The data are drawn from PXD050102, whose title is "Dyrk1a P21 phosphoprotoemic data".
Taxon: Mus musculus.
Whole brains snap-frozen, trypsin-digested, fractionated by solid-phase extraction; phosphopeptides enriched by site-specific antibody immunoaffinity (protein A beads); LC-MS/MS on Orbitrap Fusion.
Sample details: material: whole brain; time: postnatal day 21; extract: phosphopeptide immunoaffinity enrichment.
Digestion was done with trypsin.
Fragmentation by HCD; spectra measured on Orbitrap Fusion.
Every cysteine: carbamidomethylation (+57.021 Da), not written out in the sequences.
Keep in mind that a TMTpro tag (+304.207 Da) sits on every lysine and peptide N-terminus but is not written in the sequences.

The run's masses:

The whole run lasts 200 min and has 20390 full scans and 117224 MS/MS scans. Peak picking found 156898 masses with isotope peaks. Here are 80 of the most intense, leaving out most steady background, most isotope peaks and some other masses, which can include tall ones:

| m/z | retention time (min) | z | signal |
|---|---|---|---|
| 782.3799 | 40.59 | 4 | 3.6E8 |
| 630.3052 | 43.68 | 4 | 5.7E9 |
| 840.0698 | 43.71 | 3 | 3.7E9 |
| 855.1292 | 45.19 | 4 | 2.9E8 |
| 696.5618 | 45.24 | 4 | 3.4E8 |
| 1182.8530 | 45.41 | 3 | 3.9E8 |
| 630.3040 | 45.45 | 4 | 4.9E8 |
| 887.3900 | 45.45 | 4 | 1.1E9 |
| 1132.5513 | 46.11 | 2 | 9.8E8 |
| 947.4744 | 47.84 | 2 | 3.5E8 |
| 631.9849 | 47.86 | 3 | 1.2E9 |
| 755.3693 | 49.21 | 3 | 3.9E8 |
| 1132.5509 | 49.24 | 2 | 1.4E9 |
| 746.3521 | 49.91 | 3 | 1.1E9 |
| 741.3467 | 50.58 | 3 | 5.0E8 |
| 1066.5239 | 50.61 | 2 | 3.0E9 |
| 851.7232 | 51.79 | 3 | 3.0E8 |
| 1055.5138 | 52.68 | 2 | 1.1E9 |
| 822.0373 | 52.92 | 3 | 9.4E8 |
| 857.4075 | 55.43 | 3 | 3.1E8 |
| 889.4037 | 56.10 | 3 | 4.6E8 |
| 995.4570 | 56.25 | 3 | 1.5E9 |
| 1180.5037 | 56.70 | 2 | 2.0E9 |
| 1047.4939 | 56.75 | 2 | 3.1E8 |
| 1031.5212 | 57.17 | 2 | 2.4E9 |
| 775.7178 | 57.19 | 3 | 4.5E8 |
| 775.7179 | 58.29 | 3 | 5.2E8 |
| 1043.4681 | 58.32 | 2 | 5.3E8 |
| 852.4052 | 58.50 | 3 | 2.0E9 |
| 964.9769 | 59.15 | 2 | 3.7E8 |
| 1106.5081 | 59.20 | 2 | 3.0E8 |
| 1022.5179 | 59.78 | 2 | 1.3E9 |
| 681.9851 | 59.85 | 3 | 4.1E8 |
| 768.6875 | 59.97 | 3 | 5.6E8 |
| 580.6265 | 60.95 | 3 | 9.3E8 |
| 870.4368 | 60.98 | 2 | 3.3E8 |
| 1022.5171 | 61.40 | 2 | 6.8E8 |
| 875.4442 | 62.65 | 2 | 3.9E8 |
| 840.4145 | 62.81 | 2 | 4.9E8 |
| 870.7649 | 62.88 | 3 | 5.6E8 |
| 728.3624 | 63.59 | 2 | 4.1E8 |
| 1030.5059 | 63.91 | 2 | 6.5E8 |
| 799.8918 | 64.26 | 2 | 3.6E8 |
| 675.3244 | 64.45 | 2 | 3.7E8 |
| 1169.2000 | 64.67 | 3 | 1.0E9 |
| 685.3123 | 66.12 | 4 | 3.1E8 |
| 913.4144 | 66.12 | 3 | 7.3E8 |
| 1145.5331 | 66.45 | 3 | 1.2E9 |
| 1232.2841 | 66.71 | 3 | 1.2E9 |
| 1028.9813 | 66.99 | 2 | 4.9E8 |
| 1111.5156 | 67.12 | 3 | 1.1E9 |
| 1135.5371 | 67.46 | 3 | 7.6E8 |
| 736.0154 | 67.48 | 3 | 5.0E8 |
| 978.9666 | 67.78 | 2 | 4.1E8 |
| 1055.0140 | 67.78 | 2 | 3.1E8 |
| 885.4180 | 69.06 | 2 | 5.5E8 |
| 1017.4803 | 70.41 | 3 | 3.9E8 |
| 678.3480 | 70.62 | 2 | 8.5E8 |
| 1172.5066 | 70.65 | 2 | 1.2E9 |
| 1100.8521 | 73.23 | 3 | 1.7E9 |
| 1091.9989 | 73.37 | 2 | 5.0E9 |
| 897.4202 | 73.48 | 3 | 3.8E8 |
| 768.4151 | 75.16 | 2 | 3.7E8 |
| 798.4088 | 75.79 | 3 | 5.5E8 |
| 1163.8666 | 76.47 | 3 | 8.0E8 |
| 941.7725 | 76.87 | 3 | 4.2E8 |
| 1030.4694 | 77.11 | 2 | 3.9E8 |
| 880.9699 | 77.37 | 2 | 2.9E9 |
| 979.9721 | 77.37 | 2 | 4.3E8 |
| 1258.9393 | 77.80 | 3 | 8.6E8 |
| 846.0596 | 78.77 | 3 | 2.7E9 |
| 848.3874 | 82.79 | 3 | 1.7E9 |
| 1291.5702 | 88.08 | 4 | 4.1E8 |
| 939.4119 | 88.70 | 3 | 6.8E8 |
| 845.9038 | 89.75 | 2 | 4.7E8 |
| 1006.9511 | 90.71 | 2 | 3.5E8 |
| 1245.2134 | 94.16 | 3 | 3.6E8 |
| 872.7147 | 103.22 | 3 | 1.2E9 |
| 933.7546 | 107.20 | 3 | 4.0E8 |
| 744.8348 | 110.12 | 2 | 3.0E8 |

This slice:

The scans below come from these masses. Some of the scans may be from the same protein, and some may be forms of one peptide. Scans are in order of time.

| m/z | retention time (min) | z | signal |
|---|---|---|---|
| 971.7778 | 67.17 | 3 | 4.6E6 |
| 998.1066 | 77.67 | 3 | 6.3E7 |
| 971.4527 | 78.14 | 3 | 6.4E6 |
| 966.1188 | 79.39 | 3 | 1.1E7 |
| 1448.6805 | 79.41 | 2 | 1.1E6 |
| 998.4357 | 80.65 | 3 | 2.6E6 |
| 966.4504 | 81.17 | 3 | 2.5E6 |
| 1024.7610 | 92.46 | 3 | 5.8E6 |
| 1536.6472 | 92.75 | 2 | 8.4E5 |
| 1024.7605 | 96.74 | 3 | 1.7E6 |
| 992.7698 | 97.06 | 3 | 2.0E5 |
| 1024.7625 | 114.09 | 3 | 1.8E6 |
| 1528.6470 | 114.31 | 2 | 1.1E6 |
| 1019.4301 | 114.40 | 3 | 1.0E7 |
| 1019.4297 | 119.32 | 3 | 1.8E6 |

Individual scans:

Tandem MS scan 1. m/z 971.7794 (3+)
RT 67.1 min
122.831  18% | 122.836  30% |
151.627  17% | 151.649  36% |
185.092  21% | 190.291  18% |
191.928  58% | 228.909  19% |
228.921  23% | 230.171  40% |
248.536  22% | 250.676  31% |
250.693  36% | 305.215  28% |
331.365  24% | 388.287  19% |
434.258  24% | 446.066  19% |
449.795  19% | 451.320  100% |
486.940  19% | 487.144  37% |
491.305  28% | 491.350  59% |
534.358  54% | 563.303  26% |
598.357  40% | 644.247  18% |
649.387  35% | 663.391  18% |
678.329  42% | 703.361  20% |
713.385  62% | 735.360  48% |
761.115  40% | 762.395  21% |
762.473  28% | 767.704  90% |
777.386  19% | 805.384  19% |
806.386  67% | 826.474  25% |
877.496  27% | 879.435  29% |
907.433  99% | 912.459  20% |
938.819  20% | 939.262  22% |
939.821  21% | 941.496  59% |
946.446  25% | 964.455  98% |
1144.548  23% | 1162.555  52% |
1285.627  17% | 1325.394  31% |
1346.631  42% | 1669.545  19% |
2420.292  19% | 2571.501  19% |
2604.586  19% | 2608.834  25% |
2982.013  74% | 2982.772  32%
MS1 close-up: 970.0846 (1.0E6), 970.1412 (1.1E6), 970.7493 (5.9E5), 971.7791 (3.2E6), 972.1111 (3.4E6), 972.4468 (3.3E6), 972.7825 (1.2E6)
Candidate: EEN(+0.98)QT(+79.97)GPTTTPSDTQDLDM(+15.99)K, very likely, 90%
Fragment matches: y1 (451.320) | y2 (598.357) | y3 (713.385) | y4 (826.474) | y5 (941.496) | y8 (1285.627) | y10^2 (735.360) | b1 (434.258) | b2 (563.303) | b3 (678.329) | b4 (806.386) | y2-CH4SO (534.358) | y3-CH4SO (649.387) | y4-CH4SO (762.473) | y5-CH4SO (877.496) | y10-CH4SO^2 (703.361) | b6-H3PO4 (946.446) | b8-H3PO4 (1144.548) | b10-H3PO4 (1346.631) | whole tag (305.215)

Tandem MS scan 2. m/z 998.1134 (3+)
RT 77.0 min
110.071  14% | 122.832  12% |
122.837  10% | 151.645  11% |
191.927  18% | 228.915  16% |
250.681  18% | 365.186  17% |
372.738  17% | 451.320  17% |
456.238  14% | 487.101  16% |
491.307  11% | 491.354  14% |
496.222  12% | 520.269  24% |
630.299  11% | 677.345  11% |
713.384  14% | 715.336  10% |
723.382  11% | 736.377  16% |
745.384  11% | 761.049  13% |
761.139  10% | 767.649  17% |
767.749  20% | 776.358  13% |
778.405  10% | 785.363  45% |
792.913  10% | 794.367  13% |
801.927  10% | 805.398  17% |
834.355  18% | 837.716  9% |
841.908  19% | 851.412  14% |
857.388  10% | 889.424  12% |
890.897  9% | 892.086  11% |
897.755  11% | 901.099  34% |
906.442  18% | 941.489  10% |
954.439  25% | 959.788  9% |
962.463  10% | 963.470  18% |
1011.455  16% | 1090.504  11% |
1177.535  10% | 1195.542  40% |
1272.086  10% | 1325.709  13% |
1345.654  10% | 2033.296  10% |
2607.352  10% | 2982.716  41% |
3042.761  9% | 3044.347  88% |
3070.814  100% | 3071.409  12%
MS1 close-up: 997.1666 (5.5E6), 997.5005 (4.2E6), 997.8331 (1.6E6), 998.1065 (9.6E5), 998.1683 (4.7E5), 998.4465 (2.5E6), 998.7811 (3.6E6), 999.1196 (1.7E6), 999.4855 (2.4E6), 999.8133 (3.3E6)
Candidate: EENQTGPTTT(+79.97)PS(+79.97)DTQDLDM(+15.99)K, long shot, 35% or EENQTGPTTT(+79.97)PSDT(+79.97)QDLDM(+15.99)K, long shot, 15% or EENQTGPTT(+79.97)TPS(+79.97)DTQDLDM(+15.99)K, long shot, 10% or EENQTGPT(+79.97)TTPS(+79.97)DTQDLDM(+15.99)K, long shot, 10%
The fragments leave the site open.
Fragment matches for the first candidate: y1 (451.320) | y3 (713.384) | y5 (941.489) | b3 (677.345) | b4 (805.398) | b5 (906.442) | b6 (963.470) | b5-NH3 (889.424) | b10-H3PO4 (1345.654)

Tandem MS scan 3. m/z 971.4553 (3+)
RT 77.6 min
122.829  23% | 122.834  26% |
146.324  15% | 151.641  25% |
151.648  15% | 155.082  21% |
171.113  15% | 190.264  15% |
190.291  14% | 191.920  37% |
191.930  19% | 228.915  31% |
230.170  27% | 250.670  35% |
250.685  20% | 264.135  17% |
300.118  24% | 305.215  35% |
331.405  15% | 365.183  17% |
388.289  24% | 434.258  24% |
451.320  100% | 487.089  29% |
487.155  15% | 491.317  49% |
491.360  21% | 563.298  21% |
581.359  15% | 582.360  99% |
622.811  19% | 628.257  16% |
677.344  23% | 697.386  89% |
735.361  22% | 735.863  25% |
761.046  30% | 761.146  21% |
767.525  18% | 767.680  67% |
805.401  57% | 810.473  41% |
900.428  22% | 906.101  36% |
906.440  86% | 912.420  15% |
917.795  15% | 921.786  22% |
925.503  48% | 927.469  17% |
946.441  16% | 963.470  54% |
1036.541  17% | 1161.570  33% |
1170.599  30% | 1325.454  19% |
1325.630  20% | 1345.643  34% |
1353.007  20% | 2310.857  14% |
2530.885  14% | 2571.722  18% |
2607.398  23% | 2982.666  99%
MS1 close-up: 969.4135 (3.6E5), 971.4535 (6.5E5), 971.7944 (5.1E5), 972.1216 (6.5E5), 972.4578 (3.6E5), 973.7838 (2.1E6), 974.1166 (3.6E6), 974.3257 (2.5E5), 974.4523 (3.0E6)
Relative to scan 1, this peptide measures about 0.97 Da lighter. Recurring here: that scan's b1, b2, y1 and y10^2. Shifted by that mass: scan 1's b3 to 677.344, b4 to 805.401.
Candidate: EENQTGPTT(+79.97)TP(+15.99)SDTQDLDMK, near certain, 99%
Fragment matches: y1 (451.320) | y2 (582.360) | y3 (697.386) | y4 (810.473) | y5 (925.503) | y10^2 (735.361) | b1 (434.258) | b2 (563.298) | b3 (677.344) | b4 (805.401) | b5 (906.440) | b6 (963.470) | b8 (1161.570) | y6-NH3 (1036.541) | b6-NH3 (946.441) | b10-H3PO4 (1345.643) | whole tag (305.215) | y10^2 13C (735.863)

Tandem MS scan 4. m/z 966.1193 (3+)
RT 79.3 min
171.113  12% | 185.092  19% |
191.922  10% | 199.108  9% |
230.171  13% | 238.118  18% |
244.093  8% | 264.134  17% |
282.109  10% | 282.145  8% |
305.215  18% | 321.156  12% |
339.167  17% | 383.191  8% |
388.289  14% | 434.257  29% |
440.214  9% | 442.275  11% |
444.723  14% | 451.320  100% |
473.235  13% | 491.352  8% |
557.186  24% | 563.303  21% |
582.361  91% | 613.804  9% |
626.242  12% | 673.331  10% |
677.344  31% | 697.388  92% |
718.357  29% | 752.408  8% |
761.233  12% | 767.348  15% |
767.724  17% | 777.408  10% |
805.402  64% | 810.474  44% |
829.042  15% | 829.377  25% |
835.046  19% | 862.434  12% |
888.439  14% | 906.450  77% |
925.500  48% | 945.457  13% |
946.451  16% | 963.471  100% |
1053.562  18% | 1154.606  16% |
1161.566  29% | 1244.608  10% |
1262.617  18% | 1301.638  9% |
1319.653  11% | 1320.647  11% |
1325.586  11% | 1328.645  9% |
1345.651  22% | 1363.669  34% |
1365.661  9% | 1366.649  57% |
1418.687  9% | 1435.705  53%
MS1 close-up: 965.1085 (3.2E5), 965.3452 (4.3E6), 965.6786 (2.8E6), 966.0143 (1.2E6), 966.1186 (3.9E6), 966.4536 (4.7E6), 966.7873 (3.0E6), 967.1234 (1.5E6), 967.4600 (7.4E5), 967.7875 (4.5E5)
Compared with scan 3, this peptide measures about 16.01 Da lighter. Shared peaks include that scan's b5, b6, b8, y1, y2, y3, y4 and y5.
Candidate: EENQTGPTTTPS(+79.97)DTQDLDMK, very likely, 95%
Fragment matches: y1 (451.320) | y2 (582.361) | y3 (697.388) | y4 (810.474) | y5 (925.500) | y6 (1053.562) | y7 (1154.606) | y10^2 (767.348) | b1 (434.257) | b2 (563.303) | b3 (677.344) | b4 (805.402) | b5 (906.450) | b6 (963.471) | b8 (1161.566) | b9 (1262.617) | b10 (1363.669) | y10-H3PO4 (1435.705) | y10-H3PO4^2 (718.357) | b5-H2O (888.439) | b6-H2O (945.457) | b6-NH3 (946.451) | b9-H2O (1244.608) | b10-H2O (1345.651) | a4 (777.408) | PT-CO internal (171.113) | PT internal (199.108) | EN internal (244.093) | whole tag (305.215)

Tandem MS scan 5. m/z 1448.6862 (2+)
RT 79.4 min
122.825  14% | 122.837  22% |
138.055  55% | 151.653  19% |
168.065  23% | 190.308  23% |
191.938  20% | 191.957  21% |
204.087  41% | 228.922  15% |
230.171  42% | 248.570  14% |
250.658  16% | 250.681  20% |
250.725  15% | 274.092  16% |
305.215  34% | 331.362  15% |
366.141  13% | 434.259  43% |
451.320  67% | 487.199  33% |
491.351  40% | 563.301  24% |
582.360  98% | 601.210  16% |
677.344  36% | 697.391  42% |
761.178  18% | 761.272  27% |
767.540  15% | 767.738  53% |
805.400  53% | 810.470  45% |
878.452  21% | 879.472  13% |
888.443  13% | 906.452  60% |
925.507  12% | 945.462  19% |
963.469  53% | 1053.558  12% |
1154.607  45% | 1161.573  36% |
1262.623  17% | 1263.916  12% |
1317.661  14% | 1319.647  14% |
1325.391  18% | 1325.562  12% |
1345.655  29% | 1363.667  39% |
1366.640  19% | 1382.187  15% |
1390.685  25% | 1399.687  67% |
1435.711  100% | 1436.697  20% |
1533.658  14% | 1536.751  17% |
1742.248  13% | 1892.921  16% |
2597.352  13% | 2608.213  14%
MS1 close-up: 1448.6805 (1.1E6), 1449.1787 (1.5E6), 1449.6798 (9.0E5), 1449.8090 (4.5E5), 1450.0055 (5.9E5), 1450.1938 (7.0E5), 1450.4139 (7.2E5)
The same neutral mass as scan 4, in a different charge state and at about the same time. Shared peaks include scan 4's b10, y1, y2, y3, y4, y5, y6 and y7.
Candidate: EENQTGPTTTPS(+79.97)DTQDLDMK, near certain, 98%
Fragment matches: y1 (451.320) | y2 (582.360) | y3 (697.391) | y4 (810.470) | y5 (925.507) | y6 (1053.558) | y7 (1154.607) | b1 (434.259) | b2 (563.301) | b3 (677.344) | b4 (805.400) | b5 (906.452) | b6 (963.469) | b8 (1161.573) | b9 (1262.623) | b10 (1363.667) | y10-H3PO4 (1435.711) | y11-H3PO4 (1536.751) | y15-H3PO4 (1892.921) | b5-H2O (888.443) | b6-H2O (945.462) | b10-H2O (1345.655) | a5 (878.452) | precursor-H3PO4^2 (1399.687) | whole tag (305.215)

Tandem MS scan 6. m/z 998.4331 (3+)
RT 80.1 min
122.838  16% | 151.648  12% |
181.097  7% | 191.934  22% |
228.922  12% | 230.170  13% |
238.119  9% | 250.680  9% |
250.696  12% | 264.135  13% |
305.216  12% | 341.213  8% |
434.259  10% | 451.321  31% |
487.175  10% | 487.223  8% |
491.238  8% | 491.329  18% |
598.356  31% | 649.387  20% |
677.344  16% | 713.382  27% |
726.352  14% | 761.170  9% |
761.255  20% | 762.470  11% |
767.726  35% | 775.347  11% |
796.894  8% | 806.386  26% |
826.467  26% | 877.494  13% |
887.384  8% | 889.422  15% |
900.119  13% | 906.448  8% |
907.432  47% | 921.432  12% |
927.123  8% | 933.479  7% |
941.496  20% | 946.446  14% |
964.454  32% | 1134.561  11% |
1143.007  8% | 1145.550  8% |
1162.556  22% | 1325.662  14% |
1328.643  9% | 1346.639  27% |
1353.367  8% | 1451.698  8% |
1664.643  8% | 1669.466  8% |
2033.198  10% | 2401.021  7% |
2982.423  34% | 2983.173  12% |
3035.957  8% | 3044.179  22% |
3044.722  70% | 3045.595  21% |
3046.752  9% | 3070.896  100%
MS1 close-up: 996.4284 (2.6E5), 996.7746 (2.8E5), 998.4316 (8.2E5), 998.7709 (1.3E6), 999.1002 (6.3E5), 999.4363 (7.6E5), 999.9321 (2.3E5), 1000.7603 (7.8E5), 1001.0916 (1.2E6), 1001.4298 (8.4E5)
Against scan 1, this peptide measures about 79.96 Da heavier. The peaks in common include scan 1's b1, b4, y1, y2, y3, y4 and y5. Moved by the same mass, divided by the ion's charge: that scan's y10^2 to 775.347.
Candidate: EENQ(+0.98)TGPT(+79.97)TTPS(+79.97)DTQDLDM(+15.99)K, very likely, 85%
Fragment matches: y1 (451.321) | y2 (598.356) | y3 (713.382) | y4 (826.467) | y5 (941.496) | y10^2 (775.347) | b1 (434.259) | b3 (677.344) | b4 (806.386) | b5 (907.432) | b6 (964.454) | y3-CH4SO (649.387) | y4-CH4SO (762.470) | y5-CH4SO (877.494) | y10-H3PO4 (1451.698) | y10-H3PO4^2 (726.352) | b5-H2O (889.422) | b6-H2O (946.446) | b10-H3PO4 (1346.639) | whole tag (305.216)

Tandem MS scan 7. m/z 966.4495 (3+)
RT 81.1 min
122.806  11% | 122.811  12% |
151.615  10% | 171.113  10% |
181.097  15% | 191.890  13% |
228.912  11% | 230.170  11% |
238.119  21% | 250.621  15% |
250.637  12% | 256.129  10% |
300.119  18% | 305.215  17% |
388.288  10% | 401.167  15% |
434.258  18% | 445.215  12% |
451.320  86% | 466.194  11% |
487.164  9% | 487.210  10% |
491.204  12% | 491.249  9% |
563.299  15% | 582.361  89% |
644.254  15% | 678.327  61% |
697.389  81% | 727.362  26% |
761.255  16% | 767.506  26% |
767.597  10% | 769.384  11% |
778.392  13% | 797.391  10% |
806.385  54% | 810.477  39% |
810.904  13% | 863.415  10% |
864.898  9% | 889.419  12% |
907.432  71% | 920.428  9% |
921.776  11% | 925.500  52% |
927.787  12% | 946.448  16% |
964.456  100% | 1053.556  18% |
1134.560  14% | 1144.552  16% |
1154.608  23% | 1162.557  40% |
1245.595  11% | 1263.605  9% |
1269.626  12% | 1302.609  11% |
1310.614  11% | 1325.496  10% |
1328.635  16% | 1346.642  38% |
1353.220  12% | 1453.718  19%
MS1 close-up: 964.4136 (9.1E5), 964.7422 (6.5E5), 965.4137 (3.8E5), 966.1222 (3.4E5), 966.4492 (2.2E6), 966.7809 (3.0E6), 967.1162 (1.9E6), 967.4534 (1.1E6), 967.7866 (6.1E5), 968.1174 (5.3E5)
Relative to scan 5, the neutral mass is about 0.97 Da heavier. Recurring here: scan 5's b2, y1, y2, y3, y4, y5, y6 and y7. Moved by the same mass: scan 5's b3 to 678.327, b4 to 806.385.
Candidate: EEN(+0.98)QT(+79.97)GPTTTPSDTQDLDMK, very likely, 90%
Fragment matches: y1 (451.320) | y2 (582.361) | y3 (697.389) | y4 (810.477) | y5 (925.500) | y6 (1053.556) | y7 (1154.608) | y8 (1269.626) | y10 (1453.718) | y10^2 (727.362) | b1 (434.258) | b2 (563.299) | b3 (678.327) | b4 (806.385) | b5-H3PO4 (889.419) | b6-H3PO4 (946.448) | b8-H3PO4 (1144.552) | b9-H3PO4 (1245.595) | b10-H3PO4 (1346.642) | a4 (778.392) | GPT-H2O internal (238.119) | GPT internal (256.129) | PSD internal (300.119) | TPSD internal (401.167) | PSDTQD internal (644.254) | whole tag (305.215)

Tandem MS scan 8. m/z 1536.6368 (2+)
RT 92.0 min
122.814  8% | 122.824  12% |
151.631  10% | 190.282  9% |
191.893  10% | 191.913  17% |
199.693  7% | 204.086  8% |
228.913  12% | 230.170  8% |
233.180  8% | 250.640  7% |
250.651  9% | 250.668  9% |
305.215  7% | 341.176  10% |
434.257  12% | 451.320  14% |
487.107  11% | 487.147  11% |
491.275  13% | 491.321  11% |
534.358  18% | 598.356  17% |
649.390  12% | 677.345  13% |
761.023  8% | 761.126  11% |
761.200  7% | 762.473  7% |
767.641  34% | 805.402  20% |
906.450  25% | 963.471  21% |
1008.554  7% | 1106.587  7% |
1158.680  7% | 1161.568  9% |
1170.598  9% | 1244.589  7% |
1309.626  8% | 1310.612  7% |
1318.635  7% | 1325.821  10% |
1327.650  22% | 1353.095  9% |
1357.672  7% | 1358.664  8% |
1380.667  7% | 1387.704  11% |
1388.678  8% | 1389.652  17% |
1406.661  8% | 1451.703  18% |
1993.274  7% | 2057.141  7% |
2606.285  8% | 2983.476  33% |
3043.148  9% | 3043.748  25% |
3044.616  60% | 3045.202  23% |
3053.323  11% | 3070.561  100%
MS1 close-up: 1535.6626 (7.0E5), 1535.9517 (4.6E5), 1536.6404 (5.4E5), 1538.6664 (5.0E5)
Against scan 3, the neutral mass is about 159.91 Da heavier. The peaks in common include scan 3's b1, b3, b4, b5, b6, b8 and y1.
Candidate: EENQTGPTT(+79.97)T(+79.97)PS(+79.97)DTQDLDM(+15.99)K, very likely, 90% or EENQTGPT(+79.97)TT(+79.97)PS(+79.97)DTQDLDM(+15.99)K, long shot, 5%
The fragments leave the site open.
Fragment matches for the first candidate: y1 (451.320) | y2 (598.356) | y7 (1170.598) | b1 (434.257) | b3 (677.345) | b4 (805.402) | b5 (906.450) | b6 (963.471) | b8 (1161.568) | y2-CH4SO (534.358) | y4-CH4SO (762.473) | y10-H3PO4 (1451.703) | whole tag (305.215)

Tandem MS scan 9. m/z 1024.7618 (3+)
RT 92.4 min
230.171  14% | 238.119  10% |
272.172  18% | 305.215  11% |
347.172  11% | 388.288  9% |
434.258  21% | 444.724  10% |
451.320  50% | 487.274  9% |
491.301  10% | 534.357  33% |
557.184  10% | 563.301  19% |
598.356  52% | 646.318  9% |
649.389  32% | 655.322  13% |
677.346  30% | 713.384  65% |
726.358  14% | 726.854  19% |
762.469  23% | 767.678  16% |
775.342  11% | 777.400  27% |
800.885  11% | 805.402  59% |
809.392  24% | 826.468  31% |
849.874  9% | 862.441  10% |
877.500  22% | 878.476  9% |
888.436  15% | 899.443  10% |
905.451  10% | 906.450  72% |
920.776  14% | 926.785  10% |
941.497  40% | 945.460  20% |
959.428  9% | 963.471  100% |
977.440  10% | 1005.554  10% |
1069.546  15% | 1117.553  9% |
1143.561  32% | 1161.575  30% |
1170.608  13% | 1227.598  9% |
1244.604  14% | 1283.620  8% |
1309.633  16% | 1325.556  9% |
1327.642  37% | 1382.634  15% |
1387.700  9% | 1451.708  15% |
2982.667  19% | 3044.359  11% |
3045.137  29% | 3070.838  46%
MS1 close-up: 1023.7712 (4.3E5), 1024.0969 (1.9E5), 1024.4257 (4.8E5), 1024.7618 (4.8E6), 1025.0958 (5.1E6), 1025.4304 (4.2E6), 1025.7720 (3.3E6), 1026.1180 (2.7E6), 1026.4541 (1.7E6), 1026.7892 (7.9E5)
Same neutral mass as scan 8, in a different charge state and at about the same time. Recurring here: scan 8's b3, b4, b5, b6, b8, y1, y2 and y7.
Candidate: EENQTGPTT(+79.97)T(+79.97)PS(+79.97)DTQDLDM(+15.99)K, likely, 80% or EENQTGPT(+79.97)TT(+79.97)PS(+79.97)DTQDLDM(+15.99)K, long shot, 15%
The fragments leave the site open.
Fragment matches for the first candidate: y1 (451.320) | y2 (598.356) | y3 (713.384) | y4 (826.468) | y5 (941.497) | y6 (1069.546) | y7 (1170.608) | y10^2 (775.342) | b1 (434.258) | b2 (563.301) | b3 (677.346) | b4 (805.402) | b5 (906.450) | b6 (963.471) | b8 (1161.575) | y2-CH4SO (534.357) | y3-CH4SO (649.389) | y4-CH4SO (762.469) | y5-CH4SO (877.500) | y6-CH4SO (1005.554) | y10-H3PO4 (1451.708) | y10-H3PO4^2 (726.358) | b5-H2O (888.436) | b6-H2O (945.460) | b8-H2O (1143.561) | b9-H3PO4 (1244.604) | b9-NH3 (1325.556) | whole tag (305.215) | y10-H3PO4^2 13C (726.854)

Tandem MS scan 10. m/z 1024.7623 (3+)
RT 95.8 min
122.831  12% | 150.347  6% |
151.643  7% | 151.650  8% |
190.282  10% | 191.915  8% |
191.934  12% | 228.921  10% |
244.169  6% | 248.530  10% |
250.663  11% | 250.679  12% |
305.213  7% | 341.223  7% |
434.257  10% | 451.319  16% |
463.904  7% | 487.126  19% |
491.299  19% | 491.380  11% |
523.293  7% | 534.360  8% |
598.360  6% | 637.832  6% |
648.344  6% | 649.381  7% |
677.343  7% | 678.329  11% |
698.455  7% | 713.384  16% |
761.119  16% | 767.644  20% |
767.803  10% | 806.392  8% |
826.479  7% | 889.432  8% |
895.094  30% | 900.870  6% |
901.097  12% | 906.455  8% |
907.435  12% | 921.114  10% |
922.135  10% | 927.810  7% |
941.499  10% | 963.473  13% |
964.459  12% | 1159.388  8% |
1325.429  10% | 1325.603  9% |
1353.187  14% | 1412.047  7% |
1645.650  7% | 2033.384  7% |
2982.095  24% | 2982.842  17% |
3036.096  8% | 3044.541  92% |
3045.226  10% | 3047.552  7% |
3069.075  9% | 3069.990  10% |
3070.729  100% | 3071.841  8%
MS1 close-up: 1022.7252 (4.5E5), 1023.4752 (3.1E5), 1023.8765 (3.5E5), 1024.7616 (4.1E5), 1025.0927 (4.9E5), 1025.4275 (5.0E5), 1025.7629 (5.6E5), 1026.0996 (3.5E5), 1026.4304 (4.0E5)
Candidate: EENQTGPTT(+79.97)T(+79.97)PS(+79.97)DTQDLDM(+15.99)K, long shot, 15% or EENQTGPT(+79.97)TT(+79.97)PS(+79.97)DTQDLDM(+15.99)K, long shot, 15% or EENQTGPTTT(+79.97)PS(+79.97)DT(+79.97)QDLDM(+15.99)K, long shot, 15% or EENQTGPT(+79.97)T(+79.97)T(+79.97)PSDTQDLDM(+15.99)K, long shot, 10%
The fragments leave the site open.
Fragment matches for the first candidate: y1 (451.319) | y2 (598.360) | y3 (713.384) | y4 (826.479) | y5 (941.499) | b1 (434.257) | b3 (677.343) | b5 (906.455) | b6 (963.473) | y2-CH4SO (534.360) | y3-CH4SO (649.381) | b5-NH3 (889.432) | whole tag (305.213)

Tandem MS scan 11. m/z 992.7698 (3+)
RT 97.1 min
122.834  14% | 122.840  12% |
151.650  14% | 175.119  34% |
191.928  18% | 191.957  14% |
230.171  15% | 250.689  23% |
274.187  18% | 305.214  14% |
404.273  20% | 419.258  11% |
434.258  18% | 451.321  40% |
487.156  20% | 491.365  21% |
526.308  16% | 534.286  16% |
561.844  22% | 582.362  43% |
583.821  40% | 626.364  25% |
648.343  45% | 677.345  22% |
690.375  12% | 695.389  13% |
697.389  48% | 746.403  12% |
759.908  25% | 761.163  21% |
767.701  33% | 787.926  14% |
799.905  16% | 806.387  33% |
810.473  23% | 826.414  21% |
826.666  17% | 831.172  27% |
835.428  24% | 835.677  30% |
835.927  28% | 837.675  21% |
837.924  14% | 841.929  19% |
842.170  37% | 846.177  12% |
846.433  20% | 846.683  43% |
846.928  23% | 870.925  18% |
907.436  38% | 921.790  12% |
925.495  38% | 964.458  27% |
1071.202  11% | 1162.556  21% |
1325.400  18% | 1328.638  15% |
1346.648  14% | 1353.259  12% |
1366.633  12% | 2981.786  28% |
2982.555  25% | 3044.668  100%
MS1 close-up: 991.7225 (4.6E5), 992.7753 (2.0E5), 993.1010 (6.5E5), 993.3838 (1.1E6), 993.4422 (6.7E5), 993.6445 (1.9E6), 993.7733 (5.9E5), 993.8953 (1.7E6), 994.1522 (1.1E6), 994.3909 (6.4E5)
Candidate: EENQT(+79.97)GPTTT(+79.97)PSDTQDLDMK, toss-up, 40% or EENQT(+79.97)GPTTTPS(+79.97)DTQDLDMK, long shot, 15% or EENQT(+79.97)GPTT(+79.97)TPSDTQDLDMK, long shot, 10% or EENQT(+79.97)GPT(+79.97)TTPSDTQDLDMK, long shot, 5%
The fragments leave the site open.
Fragment matches for the first candidate: y1 (451.321) | y2 (582.362) | y3 (697.389) | y4 (810.473) | y5 (925.495) | b1 (434.258) | b3 (677.345) | whole tag (305.214)

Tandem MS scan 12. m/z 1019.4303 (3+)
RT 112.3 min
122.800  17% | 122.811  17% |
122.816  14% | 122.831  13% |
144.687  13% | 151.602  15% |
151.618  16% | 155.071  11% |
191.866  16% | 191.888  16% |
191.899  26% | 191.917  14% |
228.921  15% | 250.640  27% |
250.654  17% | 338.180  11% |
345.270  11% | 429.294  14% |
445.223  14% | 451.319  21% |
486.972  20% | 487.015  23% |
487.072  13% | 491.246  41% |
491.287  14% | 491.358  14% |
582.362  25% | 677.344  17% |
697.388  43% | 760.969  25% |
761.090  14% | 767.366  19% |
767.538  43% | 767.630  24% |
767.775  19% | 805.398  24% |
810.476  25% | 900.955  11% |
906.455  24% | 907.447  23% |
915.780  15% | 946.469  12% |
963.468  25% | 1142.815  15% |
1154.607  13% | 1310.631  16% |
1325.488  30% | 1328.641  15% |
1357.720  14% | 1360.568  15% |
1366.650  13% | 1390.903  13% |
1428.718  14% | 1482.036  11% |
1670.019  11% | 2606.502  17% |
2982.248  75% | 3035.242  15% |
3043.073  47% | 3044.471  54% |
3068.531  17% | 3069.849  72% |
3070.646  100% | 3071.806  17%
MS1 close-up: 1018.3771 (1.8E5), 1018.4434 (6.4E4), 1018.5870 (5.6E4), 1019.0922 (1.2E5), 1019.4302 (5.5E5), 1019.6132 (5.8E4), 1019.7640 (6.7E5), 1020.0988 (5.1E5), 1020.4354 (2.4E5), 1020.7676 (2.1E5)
Candidate: EENQTGPT(+79.97)TT(+79.97)PS(+79.97)DTQDLDMK, long shot, 25% or EENQTGPTT(+79.97)T(+79.97)PS(+79.97)DTQDLDMK, long shot, 25% or EENQTGPT(+79.97)T(+79.97)T(+79.97)PSDTQDLDMK, long shot, 25% or EENQTGPT(+79.97)T(+79.97)TPS(+79.97)DTQDLDMK, long shot, 5%
The fragments leave the site open.
Fragment matches for the first candidate: y1 (451.319) | y2 (582.362) | y3 (697.388) | y4 (810.476) | y7 (1154.607) | b3 (677.344) | b4 (805.398) | b5 (906.455) | b6 (963.468)

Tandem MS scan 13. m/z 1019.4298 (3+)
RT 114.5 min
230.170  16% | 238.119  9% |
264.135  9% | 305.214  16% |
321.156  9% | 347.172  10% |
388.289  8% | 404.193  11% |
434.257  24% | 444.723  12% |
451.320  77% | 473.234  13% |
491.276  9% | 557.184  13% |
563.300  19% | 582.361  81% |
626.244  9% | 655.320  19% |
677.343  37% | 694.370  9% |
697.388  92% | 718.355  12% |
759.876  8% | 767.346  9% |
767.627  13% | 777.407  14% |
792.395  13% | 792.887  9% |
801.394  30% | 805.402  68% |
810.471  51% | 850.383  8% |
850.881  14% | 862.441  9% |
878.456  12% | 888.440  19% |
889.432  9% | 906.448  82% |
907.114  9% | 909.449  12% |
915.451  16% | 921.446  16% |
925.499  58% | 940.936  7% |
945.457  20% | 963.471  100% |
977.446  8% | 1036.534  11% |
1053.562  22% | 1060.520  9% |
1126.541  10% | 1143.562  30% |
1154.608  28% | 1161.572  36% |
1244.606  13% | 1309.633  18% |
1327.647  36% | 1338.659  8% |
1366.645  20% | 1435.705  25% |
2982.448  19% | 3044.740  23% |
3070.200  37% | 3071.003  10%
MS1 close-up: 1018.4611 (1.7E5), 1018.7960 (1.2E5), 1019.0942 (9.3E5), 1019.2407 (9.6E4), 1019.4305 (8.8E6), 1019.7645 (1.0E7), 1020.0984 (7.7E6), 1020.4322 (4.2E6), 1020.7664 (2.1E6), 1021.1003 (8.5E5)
Against scan 5, this peptide measures about 159.91 Da heavier. The peaks in common include scan 5's b8, y1, y2, y3, y4, y5, y6 and y7.
Candidate: EENQTGPTT(+79.97)T(+79.97)PS(+79.97)DTQDLDMK, likely, 75% or EENQTGPT(+79.97)TT(+79.97)PS(+79.97)DTQDLDMK, long shot, 20%
The fragments leave the site open.
Fragment matches for the first candidate: y1 (451.320) | y2 (582.361) | y3 (697.388) | y4 (810.471) | y5 (925.499) | y6 (1053.562) | y7 (1154.608) | y10^2 (767.346) | b1 (434.257) | b2 (563.300) | b3 (677.343) | b4 (805.402) | b5 (906.448) | b6 (963.471) | b7 (1060.520) | b8 (1161.572) | y6-NH3 (1036.534) | y9-H3PO4 (1338.659) | y10-H3PO4 (1435.705) | y10-H3PO4^2 (718.355) | b5-H2O (888.440) | b6-H2O (945.457) | b8-H2O (1143.562) | b9-H3PO4 (1244.606) | a4 (777.407) | a5 (878.456) | whole tag (305.214)

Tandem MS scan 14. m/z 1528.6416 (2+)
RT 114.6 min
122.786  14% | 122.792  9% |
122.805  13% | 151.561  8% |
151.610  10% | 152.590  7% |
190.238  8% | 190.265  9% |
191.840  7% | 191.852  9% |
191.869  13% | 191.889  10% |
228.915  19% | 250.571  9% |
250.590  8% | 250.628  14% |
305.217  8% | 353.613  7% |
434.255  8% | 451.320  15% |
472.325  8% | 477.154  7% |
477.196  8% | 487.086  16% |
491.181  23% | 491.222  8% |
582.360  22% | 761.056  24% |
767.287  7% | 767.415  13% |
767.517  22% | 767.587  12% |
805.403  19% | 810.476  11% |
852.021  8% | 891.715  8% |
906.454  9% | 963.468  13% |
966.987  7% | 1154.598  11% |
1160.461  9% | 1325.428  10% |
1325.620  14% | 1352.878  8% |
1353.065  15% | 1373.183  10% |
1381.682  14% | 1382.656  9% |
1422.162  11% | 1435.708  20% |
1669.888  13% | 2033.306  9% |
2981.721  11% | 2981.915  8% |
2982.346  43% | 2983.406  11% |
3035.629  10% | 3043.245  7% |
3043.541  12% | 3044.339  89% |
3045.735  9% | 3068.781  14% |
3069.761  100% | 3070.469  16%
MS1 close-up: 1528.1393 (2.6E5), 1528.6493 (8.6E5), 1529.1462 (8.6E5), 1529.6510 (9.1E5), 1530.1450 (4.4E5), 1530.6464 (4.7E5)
Candidate: EENQTGPT(+79.97)TT(+79.97)PS(+79.97)DTQDLDMK, toss-up, 40% or EENQTGPTT(+79.97)T(+79.97)PS(+79.97)DTQDLDMK, long shot, 30% or EENQTGPT(+79.97)T(+79.97)TPS(+79.97)DTQDLDMK, long shot, 10%
The fragments leave the site open.
Fragment matches for the first candidate: y1 (451.320) | y2 (582.360) | y4 (810.476) | y7 (1154.598) | b1 (434.255) | b4 (805.403) | b5 (906.454) | b6 (963.468) | y10-H3PO4 (1435.708) | whole tag (305.217)

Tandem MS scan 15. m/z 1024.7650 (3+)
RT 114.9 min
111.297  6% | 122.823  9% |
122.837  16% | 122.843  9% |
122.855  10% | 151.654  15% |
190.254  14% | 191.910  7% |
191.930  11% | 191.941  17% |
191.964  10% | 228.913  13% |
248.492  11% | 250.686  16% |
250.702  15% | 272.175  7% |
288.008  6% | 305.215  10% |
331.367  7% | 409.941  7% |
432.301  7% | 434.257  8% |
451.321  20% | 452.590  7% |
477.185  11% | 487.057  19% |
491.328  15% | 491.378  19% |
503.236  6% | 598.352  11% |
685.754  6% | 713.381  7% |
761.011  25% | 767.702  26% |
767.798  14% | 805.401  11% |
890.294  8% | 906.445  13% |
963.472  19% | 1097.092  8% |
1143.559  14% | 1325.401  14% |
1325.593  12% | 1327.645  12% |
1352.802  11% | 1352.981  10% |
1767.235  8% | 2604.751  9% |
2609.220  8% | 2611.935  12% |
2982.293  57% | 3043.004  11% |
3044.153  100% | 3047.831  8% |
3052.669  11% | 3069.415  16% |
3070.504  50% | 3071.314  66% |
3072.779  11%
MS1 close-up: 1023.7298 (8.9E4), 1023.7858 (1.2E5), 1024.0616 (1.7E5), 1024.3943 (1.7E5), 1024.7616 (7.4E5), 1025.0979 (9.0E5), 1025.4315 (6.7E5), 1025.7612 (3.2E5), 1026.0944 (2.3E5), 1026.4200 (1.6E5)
Candidate: EENQTGPTTT(+79.97)PS(+79.97)DT(+79.97)QDLDM(+15.99)K, long shot, 20% or EENQTGPT(+79.97)TT(+79.97)PS(+79.97)DTQDLDM(+15.99)K, long shot, 15% or EENQTGPTT(+79.97)T(+79.97)PS(+79.97)DTQDLDM(+15.99)K, long shot, 10% or EENQTGPT(+79.97)TT(+79.97)PSDT(+79.97)QDLDM(+15.99)K, long shot, 10%
The fragments leave the site open.
Fragment matches for the first candidate: y1 (451.321) | y2 (598.352) | y3 (713.381) | b1 (434.257) | b4 (805.401) | b5 (906.445) | b6 (963.472) | b8-H2O (1143.559) | whole tag (305.215)

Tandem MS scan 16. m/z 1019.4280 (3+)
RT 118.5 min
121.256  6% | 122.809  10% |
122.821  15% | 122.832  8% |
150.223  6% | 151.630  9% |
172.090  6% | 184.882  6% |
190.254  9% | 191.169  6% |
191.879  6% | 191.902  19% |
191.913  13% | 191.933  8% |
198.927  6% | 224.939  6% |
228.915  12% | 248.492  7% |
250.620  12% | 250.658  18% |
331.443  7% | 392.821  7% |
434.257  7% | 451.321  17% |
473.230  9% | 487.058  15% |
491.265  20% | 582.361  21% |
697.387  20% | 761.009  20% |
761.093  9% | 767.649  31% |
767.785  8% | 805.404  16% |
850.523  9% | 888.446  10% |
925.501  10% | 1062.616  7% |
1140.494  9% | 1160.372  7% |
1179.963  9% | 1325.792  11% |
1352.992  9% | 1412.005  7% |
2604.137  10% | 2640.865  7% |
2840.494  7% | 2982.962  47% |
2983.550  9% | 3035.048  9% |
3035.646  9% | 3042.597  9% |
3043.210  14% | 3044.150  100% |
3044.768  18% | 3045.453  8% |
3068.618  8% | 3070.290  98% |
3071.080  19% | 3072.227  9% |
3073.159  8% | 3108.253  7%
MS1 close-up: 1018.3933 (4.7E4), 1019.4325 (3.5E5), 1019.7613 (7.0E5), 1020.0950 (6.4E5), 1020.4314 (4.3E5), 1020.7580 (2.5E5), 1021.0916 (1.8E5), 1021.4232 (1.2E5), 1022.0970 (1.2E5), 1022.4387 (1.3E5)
Candidate: EENQT(+79.97)GPTTT(+79.97)PS(+79.97)DTQDLDMK, long shot, 25% or EENQT(+79.97)GPTT(+79.97)T(+79.97)PSDTQDLDMK, long shot, 15% or EENQT(+79.97)GPTTT(+79.97)PSDT(+79.97)QDLDMK, long shot, 15% or EENQT(+79.97)GPT(+79.97)TT(+79.97)PSDTQDLDMK, long shot, 10%
The fragments leave the site open.
Fragment matches for the first candidate: y1 (451.321) | y2 (582.361) | y3 (697.387) | y5 (925.501) | b1 (434.257) | b4 (805.404) | b7 (1140.494) | b5-H3PO4 (888.446)

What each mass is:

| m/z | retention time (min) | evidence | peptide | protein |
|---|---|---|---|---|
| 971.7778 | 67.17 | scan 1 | EEN(+0.98)QT(+79.97)GPTTTPSDTQDLDM(+15.99)K | Palm |
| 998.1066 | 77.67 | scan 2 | EENQTGPTTT(+79.97)PS(+79.97)DTQDLDM(+15.99)K (only a guess) | Palm, if the peptide is right |
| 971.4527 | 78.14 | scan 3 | EENQTGPTT(+79.97)TP(+15.99)SDTQDLDMK | Palm |
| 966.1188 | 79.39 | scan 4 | EENQTGPTTTPS(+79.97)DTQDLDMK | Palm |
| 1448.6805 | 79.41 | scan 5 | EENQTGPTTTPS(+79.97)DTQDLDMK | Palm |
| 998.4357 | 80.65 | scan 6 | EENQ(+0.98)TGPT(+79.97)TTPS(+79.97)DTQDLDM(+15.99)K | Palm |
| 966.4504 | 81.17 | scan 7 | EEN(+0.98)QT(+79.97)GPTTTPSDTQDLDMK | Palm |
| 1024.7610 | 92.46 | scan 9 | EENQTGPTT(+79.97)T(+79.97)PS(+79.97)DTQDLDM(+15.99)K (site uncertain) | Palm |
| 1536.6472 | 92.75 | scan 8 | EENQTGPTT(+79.97)T(+79.97)PS(+79.97)DTQDLDM(+15.99)K (site uncertain) | Palm |
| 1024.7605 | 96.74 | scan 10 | EENQTGPTT(+79.97)T(+79.97)PS(+79.97)DTQDLDM(+15.99)K (only a guess) | Palm, if the peptide is right |
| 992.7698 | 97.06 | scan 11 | EENQT(+79.97)GPTTT(+79.97)PSDTQDLDMK (only a guess) | Palm, if the peptide is right |
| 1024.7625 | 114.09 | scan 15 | EENQTGPTTT(+79.97)PS(+79.97)DT(+79.97)QDLDM(+15.99)K (only a guess) | Palm, if the peptide is right |
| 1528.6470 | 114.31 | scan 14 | EENQTGPT(+79.97)TT(+79.97)PS(+79.97)DTQDLDMK (only a guess) | Palm, if the peptide is right |
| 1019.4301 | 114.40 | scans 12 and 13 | EENQTGPTT(+79.97)T(+79.97)PS(+79.97)DTQDLDMK (site uncertain) | Palm |
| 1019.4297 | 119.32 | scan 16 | EENQT(+79.97)GPTTT(+79.97)PS(+79.97)DTQDLDMK (only a guess) | Palm, if the peptide is right |